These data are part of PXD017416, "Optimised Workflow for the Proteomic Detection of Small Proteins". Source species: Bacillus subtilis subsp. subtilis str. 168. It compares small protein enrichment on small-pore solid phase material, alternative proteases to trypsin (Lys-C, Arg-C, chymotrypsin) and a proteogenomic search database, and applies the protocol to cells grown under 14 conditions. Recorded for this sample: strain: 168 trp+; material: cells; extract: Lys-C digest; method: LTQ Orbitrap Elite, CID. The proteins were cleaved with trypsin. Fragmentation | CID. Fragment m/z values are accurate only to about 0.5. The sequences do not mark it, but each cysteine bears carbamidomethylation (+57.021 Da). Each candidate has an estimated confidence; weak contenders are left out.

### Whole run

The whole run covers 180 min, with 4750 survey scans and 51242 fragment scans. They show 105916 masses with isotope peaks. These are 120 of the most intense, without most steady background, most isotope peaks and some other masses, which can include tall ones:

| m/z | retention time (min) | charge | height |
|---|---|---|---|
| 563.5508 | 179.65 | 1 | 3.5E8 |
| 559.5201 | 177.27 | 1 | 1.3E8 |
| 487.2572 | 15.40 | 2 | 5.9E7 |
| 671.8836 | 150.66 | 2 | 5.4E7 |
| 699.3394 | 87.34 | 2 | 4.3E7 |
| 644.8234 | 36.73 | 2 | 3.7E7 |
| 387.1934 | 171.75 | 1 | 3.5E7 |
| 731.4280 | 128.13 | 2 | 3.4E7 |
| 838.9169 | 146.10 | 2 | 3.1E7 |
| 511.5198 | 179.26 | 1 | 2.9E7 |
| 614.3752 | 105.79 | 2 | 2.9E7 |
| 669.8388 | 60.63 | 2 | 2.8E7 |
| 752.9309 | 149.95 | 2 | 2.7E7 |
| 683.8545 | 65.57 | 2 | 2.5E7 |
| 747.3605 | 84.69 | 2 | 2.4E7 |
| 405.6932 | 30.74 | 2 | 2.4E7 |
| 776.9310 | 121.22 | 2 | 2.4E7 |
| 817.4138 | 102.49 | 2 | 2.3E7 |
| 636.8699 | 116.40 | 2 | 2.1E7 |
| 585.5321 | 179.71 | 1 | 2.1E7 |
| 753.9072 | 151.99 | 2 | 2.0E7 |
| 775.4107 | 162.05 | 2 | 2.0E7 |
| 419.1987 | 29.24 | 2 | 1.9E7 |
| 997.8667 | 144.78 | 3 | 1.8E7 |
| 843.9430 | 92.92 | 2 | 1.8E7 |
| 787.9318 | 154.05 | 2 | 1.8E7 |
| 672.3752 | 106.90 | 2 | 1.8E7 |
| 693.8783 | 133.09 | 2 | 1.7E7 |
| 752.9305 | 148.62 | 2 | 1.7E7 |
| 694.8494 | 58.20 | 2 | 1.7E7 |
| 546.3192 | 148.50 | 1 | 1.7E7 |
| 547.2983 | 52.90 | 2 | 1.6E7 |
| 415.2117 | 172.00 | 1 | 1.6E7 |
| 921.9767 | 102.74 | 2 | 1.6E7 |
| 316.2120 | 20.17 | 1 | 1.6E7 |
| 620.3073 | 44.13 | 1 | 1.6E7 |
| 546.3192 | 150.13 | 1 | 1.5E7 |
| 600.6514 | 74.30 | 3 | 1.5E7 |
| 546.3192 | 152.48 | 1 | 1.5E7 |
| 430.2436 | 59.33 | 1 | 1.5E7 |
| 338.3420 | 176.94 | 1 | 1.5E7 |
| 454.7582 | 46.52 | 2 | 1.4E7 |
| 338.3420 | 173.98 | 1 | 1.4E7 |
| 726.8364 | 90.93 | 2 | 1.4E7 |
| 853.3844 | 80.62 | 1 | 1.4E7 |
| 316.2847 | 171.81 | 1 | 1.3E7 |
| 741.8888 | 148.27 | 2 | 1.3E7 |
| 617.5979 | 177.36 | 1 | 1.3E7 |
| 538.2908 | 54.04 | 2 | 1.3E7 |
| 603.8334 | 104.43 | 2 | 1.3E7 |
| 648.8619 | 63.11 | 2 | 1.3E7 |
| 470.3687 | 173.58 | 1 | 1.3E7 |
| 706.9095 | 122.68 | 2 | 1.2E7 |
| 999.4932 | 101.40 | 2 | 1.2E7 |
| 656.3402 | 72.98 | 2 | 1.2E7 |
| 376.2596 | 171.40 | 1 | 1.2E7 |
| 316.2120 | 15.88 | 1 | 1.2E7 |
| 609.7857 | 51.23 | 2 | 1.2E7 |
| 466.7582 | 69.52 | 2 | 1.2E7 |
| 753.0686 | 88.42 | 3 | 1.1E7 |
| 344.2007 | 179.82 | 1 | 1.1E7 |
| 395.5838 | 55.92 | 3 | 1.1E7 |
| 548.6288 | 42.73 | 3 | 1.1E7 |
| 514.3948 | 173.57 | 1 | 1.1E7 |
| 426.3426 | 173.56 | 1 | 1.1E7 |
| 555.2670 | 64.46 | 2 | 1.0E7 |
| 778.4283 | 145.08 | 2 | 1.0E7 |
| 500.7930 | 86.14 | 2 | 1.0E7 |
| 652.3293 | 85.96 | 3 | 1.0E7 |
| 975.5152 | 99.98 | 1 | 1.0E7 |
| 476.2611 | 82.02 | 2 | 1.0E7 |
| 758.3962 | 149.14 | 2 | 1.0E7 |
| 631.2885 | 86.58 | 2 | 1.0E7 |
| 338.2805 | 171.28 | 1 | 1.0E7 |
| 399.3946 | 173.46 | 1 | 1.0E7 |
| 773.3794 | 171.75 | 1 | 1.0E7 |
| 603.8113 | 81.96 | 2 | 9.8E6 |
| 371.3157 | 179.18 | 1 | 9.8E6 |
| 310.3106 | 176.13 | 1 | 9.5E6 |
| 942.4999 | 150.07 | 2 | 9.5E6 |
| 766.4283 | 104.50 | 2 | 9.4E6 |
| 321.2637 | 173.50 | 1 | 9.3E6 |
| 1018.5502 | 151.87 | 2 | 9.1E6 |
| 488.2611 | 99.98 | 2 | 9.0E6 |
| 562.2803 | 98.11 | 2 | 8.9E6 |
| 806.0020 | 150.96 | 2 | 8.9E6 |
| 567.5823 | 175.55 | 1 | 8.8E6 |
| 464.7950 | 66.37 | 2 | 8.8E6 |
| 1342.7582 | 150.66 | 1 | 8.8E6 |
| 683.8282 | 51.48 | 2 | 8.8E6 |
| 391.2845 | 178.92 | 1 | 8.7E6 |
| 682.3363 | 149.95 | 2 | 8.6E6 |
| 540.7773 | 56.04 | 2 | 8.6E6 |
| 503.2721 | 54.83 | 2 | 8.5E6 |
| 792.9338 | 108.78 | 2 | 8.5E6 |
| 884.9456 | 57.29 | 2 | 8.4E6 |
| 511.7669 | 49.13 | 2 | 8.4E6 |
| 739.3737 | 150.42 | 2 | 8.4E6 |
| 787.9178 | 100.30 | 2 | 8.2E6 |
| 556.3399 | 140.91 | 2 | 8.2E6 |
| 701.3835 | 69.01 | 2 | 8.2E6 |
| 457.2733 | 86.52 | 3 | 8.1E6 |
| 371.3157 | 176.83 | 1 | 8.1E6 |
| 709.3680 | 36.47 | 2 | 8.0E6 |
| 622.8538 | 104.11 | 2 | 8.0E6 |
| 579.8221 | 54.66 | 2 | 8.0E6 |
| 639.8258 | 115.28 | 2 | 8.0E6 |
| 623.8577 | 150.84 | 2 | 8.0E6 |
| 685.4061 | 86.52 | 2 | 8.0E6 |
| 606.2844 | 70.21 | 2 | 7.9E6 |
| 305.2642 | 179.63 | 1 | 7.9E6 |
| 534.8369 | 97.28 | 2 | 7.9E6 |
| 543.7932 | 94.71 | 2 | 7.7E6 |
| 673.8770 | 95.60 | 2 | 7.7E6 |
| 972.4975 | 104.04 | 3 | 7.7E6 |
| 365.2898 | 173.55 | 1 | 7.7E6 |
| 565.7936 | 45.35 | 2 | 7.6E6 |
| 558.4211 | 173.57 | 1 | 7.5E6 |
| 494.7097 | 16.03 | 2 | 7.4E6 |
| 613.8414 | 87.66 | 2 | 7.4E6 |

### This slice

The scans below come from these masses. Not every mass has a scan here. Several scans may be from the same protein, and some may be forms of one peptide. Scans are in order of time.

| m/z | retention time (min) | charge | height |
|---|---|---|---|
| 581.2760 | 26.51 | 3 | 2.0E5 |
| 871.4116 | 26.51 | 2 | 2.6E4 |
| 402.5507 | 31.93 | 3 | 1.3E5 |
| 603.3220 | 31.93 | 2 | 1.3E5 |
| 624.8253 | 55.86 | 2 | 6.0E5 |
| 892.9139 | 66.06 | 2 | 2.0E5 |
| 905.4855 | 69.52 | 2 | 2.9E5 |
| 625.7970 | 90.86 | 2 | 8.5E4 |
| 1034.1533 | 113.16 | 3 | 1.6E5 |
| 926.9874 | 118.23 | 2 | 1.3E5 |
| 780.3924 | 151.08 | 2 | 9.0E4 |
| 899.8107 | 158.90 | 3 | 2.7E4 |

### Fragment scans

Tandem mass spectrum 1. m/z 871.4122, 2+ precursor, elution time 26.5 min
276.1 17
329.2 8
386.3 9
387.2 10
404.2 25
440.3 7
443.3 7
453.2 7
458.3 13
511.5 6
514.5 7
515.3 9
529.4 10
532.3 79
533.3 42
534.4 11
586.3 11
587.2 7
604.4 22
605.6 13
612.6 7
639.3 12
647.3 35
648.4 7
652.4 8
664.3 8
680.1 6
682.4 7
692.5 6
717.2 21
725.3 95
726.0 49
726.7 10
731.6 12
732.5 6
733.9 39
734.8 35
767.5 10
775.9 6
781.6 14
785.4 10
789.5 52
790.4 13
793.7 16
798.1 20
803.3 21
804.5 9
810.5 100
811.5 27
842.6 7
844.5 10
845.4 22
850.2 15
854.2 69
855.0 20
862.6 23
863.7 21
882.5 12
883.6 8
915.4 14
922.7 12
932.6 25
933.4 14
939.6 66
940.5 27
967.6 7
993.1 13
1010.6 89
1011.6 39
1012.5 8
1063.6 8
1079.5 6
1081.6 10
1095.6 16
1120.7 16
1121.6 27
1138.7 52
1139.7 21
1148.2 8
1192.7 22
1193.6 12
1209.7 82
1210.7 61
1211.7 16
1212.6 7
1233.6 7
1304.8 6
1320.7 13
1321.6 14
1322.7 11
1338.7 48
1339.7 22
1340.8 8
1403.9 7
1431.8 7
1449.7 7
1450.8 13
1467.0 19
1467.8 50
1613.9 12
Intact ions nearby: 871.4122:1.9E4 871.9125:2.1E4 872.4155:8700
Match: FQQEAQAEYDQTRK
Certainty: very strong
Protein: Peptide chain release factor 1 (prfA, P45872)
Annotation: b_2 at 276.1; b_3-H2O or y_3-H2O at 386.3; b_3-NH3 at 387.2; b_3 or y_3 at 404.2; y_4-H2O at 514.5; b_4-H2O or y_4-NH3 at 515.3; y_4 at 532.3; b_5-H2O at 586.3; b_5 at 604.4; y_5 at 647.3; y_5 isotope at 648.4; y_12(2+) at 733.9; b_7-H2O at 785.4; y_13(2+) at 798.1; b_7 at 803.3; y_6 at 810.5; y_6 isotope at 811.5; precursor-H2O(2+) at 862.6; b_8-NH3 at 915.4; b_8 at 932.6; b_8 isotope at 933.4; y_7 at 939.6; y_7 isotope at 940.5; y_8 at 1010.6; y_8 isotope at 1011.6; b_9 at 1095.6; y_9-H2O at 1120.7; y_9-NH3 at 1121.6; y_9 at 1138.7; y_9 isotope at 1139.7; b_10-H2O or y_10-NH3 at 1192.7; y_10 at 1209.7; y_10 isotope at 1210.7; b_11-H2O or y_11-H2O at 1320.7; b_11-NH3 or y_11-NH3 at 1321.6; y_11 at 1338.7; y_11 isotope at 1339.7; y_12-NH3 at 1449.7; y_12 at 1467.0

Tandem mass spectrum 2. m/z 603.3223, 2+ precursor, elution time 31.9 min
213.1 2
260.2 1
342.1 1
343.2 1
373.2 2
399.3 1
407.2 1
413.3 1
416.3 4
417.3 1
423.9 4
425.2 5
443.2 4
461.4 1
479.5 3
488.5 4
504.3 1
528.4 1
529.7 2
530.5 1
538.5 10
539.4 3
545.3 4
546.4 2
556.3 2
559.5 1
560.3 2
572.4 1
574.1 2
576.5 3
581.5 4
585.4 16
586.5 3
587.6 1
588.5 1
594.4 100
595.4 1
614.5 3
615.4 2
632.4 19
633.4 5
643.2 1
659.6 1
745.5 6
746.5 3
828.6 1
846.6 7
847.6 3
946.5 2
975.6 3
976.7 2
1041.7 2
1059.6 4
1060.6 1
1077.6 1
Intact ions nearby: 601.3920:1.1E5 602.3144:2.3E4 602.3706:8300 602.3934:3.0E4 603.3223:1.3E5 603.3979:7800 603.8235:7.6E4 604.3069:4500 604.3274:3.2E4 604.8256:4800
Match: ETETLSERLK
Certainty: very strong
Protein: Peptide chain release factor 1 (prfA, P45872)
Annotation: b_2-H2O at 213.1; y_6(2+) at 373.2; y_3 at 416.3; y_3 isotope at 417.3; y_7(2+) at 423.9; b_4-H2O at 443.2; y_8(2+) at 488.5; y_9(2+) at 538.5; y_4 at 545.3; y_4 isotope at 546.4; precursor-H2O(2+) at 594.4; y_5-H2O at 614.5; y_5 at 632.4; y_6 at 745.5; y_6 isotope at 746.5; y_7 at 846.6; y_7 isotope at 847.6; y_8 at 975.6; y_8 isotope at 976.7

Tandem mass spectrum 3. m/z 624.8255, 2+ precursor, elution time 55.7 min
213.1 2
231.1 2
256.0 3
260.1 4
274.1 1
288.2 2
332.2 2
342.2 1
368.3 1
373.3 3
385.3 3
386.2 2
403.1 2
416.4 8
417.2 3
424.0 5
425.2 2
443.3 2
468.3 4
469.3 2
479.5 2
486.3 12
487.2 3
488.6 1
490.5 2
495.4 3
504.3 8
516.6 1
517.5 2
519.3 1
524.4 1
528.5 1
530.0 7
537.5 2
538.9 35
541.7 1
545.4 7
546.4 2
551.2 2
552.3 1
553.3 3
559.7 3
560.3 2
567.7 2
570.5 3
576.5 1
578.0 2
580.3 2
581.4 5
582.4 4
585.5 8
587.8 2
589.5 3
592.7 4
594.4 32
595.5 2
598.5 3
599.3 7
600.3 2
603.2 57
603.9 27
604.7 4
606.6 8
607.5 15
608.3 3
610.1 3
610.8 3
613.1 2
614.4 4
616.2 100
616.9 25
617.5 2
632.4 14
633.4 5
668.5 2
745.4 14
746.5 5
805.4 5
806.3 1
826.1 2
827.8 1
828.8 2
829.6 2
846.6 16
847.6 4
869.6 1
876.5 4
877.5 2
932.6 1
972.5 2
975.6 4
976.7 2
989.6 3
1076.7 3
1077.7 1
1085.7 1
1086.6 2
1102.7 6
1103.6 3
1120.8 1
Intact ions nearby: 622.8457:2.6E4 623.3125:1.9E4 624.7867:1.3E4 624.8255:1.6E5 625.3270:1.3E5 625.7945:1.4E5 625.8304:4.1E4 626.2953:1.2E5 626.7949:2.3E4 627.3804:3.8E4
Compared with scan 2, this peptide measures about 43.01 Da heavier. Recurring here: that scan's y_3, y_4, y_5, y_6, y_7, y_8 and y_9(2+).
Match: (+43.01)-ETETLSERLK
Certainty: strong
Protein: Peptide chain release factor 1 (prfA, P45872)
Annotation: b_2-H2O at 256.0; y_2 at 260.1; b_3-H2O at 385.3; b_3 at 403.1; y_3 at 416.4; y_3 isotope at 417.2; b_4-H2O at 486.3; b_4-H2O isotope at 487.2; b_4 at 504.3; y_9(2+) at 538.9; y_4 at 545.4; y_4 isotope at 546.4; b_5-H2O at 599.3; b_5-H2O isotope at 600.3; y_5-H2O at 614.4; precursor-H2O(2+) at 616.2; b_5 at 617.5; y_5 at 632.4; y_5 isotope at 633.4; y_6 at 745.4; y_6 isotope at 746.5; a_7 at 805.4; y_7 at 846.6; y_7 isotope at 847.6; y_8 at 975.6; y_8 isotope at 976.7; b_8 at 989.6; y_9 at 1076.7; y_9 isotope at 1077.7; b_9 at 1102.7; b_9 isotope at 1103.6

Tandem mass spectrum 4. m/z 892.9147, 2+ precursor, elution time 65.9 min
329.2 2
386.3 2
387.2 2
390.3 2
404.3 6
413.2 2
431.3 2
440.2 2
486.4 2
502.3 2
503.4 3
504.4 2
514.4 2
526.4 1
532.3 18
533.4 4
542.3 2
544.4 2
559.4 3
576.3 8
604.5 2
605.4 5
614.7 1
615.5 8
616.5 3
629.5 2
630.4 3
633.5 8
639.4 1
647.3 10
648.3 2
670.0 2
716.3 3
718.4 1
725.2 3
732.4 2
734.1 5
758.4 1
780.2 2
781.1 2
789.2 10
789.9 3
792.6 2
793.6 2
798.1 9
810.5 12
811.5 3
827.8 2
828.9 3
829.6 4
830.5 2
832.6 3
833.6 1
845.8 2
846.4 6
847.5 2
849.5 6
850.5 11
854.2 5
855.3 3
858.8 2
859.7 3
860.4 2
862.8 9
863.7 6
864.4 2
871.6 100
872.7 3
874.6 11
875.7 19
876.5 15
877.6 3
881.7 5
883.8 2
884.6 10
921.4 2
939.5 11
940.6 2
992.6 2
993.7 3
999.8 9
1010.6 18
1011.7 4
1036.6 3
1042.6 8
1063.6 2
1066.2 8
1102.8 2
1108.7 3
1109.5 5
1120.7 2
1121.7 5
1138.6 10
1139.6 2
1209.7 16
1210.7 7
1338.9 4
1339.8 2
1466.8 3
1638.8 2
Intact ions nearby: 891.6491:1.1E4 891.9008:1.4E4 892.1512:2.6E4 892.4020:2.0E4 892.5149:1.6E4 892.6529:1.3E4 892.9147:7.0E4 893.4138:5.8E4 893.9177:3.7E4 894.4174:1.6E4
Compared with scan 1, the neutral mass is about 43.01 Da heavier. Shared peaks include scan 1's y_6, y_7, y_8, y_9, y_10, y_12, y_12(2+) and y_13(2+). Moved by the same mass: that scan's b_7 to 846.4.
Match: (+43.01)-FQQEAQAEYDQTRK
Certainty: strong
Protein: Peptide chain release factor 1 (prfA, P45872)
Annotation: y_3 at 404.3; y_4-H2O at 514.4; y_4 at 532.3; y_4 isotope at 533.4; b_4-NH3 at 559.4; b_4 at 576.3; y_10(2+) at 605.4; b_5 or y_5 at 647.3; y_12(2+) at 734.1; y_13-H2O(2+) at 789.2; y_13(2+) at 798.1; y_6 at 810.5; y_6 isotope at 811.5; b_7 at 846.4; b_7 isotope at 847.5; y_7-H2O at 921.4; y_7 at 939.5; y_7 isotope at 940.6; y_8 at 1010.6; y_8 isotope at 1011.7; y_9 at 1138.6; y_9 isotope at 1139.6; y_10 at 1209.7; y_10 isotope at 1210.7; y_12 at 1466.8; b_13 at 1638.8

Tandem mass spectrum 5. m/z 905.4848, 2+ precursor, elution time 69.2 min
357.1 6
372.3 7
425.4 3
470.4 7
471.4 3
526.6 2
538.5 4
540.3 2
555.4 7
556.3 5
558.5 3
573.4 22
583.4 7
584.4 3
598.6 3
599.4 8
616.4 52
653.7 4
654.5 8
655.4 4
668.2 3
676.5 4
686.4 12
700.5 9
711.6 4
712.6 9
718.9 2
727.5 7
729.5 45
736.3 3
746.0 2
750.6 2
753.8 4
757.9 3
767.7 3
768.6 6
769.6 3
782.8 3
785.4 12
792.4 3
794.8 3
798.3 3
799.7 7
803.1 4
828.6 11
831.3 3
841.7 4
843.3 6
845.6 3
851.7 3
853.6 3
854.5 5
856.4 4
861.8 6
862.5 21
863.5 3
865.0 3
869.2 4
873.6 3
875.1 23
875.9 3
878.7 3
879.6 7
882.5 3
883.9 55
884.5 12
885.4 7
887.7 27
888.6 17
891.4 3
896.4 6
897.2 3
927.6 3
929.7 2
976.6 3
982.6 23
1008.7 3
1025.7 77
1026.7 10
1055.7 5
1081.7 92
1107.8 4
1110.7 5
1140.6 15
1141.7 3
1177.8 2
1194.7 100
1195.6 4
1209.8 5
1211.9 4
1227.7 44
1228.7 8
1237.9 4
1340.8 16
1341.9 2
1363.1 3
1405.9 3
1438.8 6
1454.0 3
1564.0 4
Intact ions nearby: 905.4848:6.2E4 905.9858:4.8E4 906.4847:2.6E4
Match: LNELLSDPEVVNDPKK
Certainty: very strong
Protein: Peptide chain release factor 1 (prfA, P45872)
Annotation: y_3 at 372.3; a_5 at 555.4; y_6 at 700.5; y_13(2+) at 727.5; b_7 at 785.4; a_8 at 854.5; b_8 at 882.5; y_9 at 1025.7; y_9 isotope at 1026.7; b_10 at 1110.7; y_10 at 1140.6; y_10 isotope at 1141.7; y_11 at 1227.7; y_11 isotope at 1228.7; y_12 at 1340.8; y_12 isotope at 1341.9; b_13 at 1438.8; y_13 at 1454.0

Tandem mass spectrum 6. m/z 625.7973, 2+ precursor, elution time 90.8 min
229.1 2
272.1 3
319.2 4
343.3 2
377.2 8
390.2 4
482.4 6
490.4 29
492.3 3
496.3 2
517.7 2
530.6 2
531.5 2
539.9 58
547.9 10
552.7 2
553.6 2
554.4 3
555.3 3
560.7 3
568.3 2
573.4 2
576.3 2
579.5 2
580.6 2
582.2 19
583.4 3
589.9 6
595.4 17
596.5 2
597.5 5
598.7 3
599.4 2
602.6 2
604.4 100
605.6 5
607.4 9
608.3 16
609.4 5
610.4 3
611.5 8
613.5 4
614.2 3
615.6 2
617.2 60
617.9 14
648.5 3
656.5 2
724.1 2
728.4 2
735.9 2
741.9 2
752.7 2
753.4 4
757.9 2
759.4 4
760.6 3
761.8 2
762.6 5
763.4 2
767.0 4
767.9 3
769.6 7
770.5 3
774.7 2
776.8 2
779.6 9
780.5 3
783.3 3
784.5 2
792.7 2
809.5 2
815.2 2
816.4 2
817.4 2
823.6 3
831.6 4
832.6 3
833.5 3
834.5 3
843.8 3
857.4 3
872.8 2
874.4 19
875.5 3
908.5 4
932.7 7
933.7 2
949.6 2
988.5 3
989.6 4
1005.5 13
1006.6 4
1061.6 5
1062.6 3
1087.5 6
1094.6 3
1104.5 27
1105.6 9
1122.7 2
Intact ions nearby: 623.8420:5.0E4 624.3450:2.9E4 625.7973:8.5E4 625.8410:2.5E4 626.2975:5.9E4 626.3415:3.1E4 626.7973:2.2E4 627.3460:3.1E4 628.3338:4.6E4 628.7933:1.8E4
Match: (+43.01)-LDAEMRDMVK
Certainty: strong
Protein: Peptide chain release factor 1 (prfA, P45872)
Annotation: b_2 at 272.1; y_3 at 377.2; y_8(2+) at 490.4; y_4 at 492.3; y_9(2+) at 547.9; precursor-H2O(2+) at 617.2; y_5 at 648.5; b_6 at 759.4; y_6 at 779.6; y_6 isotope at 780.5; b_7-NH3 at 857.4; b_7 at 874.4; b_7 isotope at 875.5; y_7 at 908.5; b_8-NH3 at 988.5; b_8 at 1005.5; b_8 isotope at 1006.6; b_9-NH3 at 1087.5; y_9 at 1094.6; b_9 at 1104.5; b_9 isotope at 1105.6

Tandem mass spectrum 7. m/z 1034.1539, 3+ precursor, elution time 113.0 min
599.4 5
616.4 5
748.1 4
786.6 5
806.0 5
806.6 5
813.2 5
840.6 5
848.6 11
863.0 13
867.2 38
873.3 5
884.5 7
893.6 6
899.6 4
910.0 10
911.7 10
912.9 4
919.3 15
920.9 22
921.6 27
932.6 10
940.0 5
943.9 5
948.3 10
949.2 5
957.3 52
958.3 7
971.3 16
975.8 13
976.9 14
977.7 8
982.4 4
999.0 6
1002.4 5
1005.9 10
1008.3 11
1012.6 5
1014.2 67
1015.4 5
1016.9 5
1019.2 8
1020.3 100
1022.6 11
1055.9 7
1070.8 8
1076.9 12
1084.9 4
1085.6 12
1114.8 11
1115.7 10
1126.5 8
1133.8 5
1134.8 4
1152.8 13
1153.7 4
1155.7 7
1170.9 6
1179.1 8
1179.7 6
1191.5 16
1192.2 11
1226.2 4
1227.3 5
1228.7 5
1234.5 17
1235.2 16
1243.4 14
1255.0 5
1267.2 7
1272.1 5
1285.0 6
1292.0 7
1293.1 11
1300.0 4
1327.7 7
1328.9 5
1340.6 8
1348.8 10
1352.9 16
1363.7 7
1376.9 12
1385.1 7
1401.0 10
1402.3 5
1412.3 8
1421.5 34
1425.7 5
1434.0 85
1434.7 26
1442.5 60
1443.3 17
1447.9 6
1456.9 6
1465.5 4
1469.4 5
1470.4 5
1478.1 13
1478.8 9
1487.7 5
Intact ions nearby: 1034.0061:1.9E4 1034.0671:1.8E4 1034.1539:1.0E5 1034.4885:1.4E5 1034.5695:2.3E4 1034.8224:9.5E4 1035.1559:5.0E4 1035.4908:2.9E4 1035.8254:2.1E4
Match: (+43.01)-EQSDIQETVDVYRQYRDASEQLADAK
Certainty: weak
Protein: Peptide chain release factor 1 (prfA, P45872), if the peptide is right
Annotation: b_5 at 616.4; b_7 at 873.3; y_9 at 932.6; y_16(2+) at 957.3; y_25(3+) at 976.9; y_17(2+) at 1014.2; y_19(2+) at 1114.8; y_20(2+) at 1179.1; b_20(2+) at 1228.7; y_21(2+) at 1243.4; y_24(2+) at 1401.0; b_24(2+) at 1442.5; b_25(2+) at 1478.1

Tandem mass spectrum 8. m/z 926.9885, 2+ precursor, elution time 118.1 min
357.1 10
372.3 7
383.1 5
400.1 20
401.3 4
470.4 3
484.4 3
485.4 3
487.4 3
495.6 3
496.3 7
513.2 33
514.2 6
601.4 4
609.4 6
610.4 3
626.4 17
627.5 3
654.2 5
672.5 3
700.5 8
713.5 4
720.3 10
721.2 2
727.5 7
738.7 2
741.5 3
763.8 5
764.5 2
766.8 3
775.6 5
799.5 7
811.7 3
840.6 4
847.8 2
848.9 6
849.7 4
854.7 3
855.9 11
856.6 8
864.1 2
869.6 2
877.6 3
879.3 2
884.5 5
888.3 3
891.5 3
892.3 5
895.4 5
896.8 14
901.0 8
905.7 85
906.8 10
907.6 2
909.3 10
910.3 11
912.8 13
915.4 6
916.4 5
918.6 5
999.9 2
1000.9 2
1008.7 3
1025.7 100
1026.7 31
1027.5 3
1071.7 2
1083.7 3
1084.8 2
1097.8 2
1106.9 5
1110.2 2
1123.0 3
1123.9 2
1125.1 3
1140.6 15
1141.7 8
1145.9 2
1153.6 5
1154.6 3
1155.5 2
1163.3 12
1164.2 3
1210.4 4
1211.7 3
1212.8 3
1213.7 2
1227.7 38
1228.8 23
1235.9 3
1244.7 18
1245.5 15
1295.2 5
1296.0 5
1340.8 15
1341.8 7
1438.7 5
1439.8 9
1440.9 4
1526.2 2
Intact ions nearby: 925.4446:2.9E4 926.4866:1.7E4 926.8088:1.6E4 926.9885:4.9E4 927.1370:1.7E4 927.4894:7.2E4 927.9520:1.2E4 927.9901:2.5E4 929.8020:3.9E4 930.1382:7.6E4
Compared with scan 5, this peptide measures about 43.01 Da heavier. The peaks in common include scan 5's y_6, y_9, y_10, y_11 and y_12. Shifted by that mass: that scan's b_10 to 1153.6.
Match: (+43.01)-LNELLSDPEVVNDPKK
Certainty: strong
Protein: Peptide chain release factor 1 (prfA, P45872)
Annotation: b_3-NH3 at 383.1; b_3 at 400.1; b_3 isotope at 401.3; y_4 at 487.4; b_4-NH3 at 496.3; b_4 at 513.2; b_4 isotope at 514.2; y_5 at 601.4; b_5-NH3 at 609.4; b_5-NH3 isotope at 610.4; b_5 at 626.4; b_5 isotope at 627.5; y_6 at 700.5; b_6 at 713.5; y_7 at 799.5; y_9 at 1025.7; y_9 isotope at 1026.7; y_10 at 1140.6; y_10 isotope at 1141.7; b_10 at 1153.6; b_10 isotope at 1154.6; y_11 at 1227.7; y_11 isotope at 1228.8; y_12 at 1340.8; y_12 isotope at 1341.8

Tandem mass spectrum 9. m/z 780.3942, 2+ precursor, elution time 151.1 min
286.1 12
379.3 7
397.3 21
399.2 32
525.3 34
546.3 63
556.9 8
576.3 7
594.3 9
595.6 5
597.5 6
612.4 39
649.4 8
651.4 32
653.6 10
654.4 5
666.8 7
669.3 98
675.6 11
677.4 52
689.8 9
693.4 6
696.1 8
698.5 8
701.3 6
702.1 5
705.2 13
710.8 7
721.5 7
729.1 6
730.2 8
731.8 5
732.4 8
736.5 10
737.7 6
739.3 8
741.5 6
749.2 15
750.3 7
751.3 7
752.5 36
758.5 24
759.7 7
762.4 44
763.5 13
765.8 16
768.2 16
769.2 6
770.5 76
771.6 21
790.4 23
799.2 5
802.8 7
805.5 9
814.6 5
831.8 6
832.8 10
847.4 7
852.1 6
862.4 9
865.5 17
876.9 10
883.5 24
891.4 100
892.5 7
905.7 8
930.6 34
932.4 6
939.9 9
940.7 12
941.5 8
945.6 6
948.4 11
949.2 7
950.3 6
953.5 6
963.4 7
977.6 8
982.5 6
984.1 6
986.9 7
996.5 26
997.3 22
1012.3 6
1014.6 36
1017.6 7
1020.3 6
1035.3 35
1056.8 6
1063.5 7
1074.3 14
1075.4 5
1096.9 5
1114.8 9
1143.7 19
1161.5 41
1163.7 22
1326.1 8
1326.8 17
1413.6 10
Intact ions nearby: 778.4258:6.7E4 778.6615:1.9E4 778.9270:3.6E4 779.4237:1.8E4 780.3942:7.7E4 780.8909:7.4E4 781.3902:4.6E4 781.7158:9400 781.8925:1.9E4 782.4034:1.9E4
Match: (+43.01)-EIIFMITGSGAYSK
Certainty: strong
Protein: Peptide chain release factor 1 (prfA, P45872)
Annotation: b_2 at 286.1; y_3-H2O at 379.3; y_3 at 397.3; b_3 at 399.2; y_5 at 525.3; b_4 at 546.3; y_6-H2O at 594.3; y_6 at 612.4; a_5 at 649.4; y_7 at 669.3; b_5 at 677.4; y_8 at 770.5; b_6 at 790.4; y_9-H2O at 865.5; y_9 at 883.5; b_7 at 891.4; b_7 isotope at 892.5; b_8-H2O at 930.6; y_10-H2O at 996.5; y_10 at 1014.6; b_9-H2O at 1017.6; y_11-H2O at 1143.7; y_11 at 1161.5; b_11 at 1163.7; b_12 at 1326.8; b_13 at 1413.6

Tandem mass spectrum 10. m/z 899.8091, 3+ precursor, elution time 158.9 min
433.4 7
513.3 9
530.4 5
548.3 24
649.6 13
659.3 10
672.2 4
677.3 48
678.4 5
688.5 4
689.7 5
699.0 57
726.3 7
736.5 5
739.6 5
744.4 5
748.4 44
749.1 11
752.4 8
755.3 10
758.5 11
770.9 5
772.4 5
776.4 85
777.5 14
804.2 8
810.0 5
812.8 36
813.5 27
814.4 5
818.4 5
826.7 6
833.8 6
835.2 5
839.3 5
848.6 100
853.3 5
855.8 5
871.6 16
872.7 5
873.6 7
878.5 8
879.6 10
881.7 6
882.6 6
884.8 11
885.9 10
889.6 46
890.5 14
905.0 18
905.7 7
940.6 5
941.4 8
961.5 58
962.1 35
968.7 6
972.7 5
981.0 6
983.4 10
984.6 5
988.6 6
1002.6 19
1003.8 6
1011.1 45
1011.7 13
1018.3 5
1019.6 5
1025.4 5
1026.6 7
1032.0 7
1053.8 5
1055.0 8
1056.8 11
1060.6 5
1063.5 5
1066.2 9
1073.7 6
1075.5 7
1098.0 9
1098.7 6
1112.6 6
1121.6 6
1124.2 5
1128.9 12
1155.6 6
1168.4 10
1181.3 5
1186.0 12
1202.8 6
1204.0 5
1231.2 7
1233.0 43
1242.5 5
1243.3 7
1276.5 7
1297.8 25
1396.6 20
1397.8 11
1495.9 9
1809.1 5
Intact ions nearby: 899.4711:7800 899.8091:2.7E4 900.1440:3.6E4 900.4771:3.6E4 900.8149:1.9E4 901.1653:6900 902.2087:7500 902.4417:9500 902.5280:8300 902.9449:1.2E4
Match: LDQILEGK(+43.01)LDEVVEALIVEDQASK
Certainty: weak
Next best: (+43.01)-LDQILEGKLDEVVEALIVEDQASK (very weak)
Too few site-determining ions to place the modification firmly.
Protein: Peptide chain release factor 1 (prfA, P45872), if the peptide is right
Annotation, taking the likeliest candidate: y_4 at 433.4; y_5 at 548.3; b_11(2+) at 649.6; y_6-H2O at 659.3; y_6 at 677.3; y_6 isotope at 678.4; b_12(2+) at 699.0; b_13(2+) at 748.4; b_7-NH3 at 752.4; y_7-H2O at 758.5; y_7 at 776.4; y_7 isotope at 777.5; b_14(2+) at 812.8; b_15(2+) at 848.6; y_16(2+) at 879.6; y_8 at 889.6; y_8 isotope at 890.5; b_16(2+) at 905.0; b_8 at 940.6; b_17(2+) at 961.5; y_9 at 1002.6; y_9 isotope at 1003.8; b_18(2+) at 1011.1; y_10 at 1073.7; b_22(2+) at 1233.0; b_11 at 1297.8; b_13 at 1495.9; b_16 at 1809.1

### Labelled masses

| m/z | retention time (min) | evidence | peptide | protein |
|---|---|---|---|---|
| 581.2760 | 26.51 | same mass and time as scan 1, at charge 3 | FQQEAQAEYDQTRK | prfA |
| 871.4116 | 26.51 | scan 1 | FQQEAQAEYDQTRK | prfA |
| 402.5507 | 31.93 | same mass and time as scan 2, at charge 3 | ETETLSERLK | prfA |
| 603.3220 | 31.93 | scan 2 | ETETLSERLK | prfA |
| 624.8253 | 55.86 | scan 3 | (+43.01)-ETETLSERLK | prfA |
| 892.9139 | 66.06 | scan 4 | (+43.01)-FQQEAQAEYDQTRK | prfA |
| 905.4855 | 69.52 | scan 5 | LNELLSDPEVVNDPKK | prfA |
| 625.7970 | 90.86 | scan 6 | (+43.01)-LDAEMRDMVK | prfA |
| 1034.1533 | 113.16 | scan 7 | (+43.01)-EQSDIQETVDVYRQYRDASEQLADAK (uncertain) | prfA, if the peptide is right |
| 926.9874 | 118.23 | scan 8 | (+43.01)-LNELLSDPEVVNDPKK | prfA |
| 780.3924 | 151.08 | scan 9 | (+43.01)-EIIFMITGSGAYSK | prfA |
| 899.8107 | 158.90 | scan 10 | LDQILEGK(+43.01)LDEVVEALIVEDQASK (uncertain) | prfA, if the peptide is right |

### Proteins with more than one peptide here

- Scans 1, 2, 3, 4, 5, 6, 8 and 9: 5 peptides of Peptide chain release factor 1 (prfA, P45872). These scans cover residues 15-30, 69-78, 87-96, 160-173 and 280-293 of its 356 residues. Scans 7 and 10 may belong here too.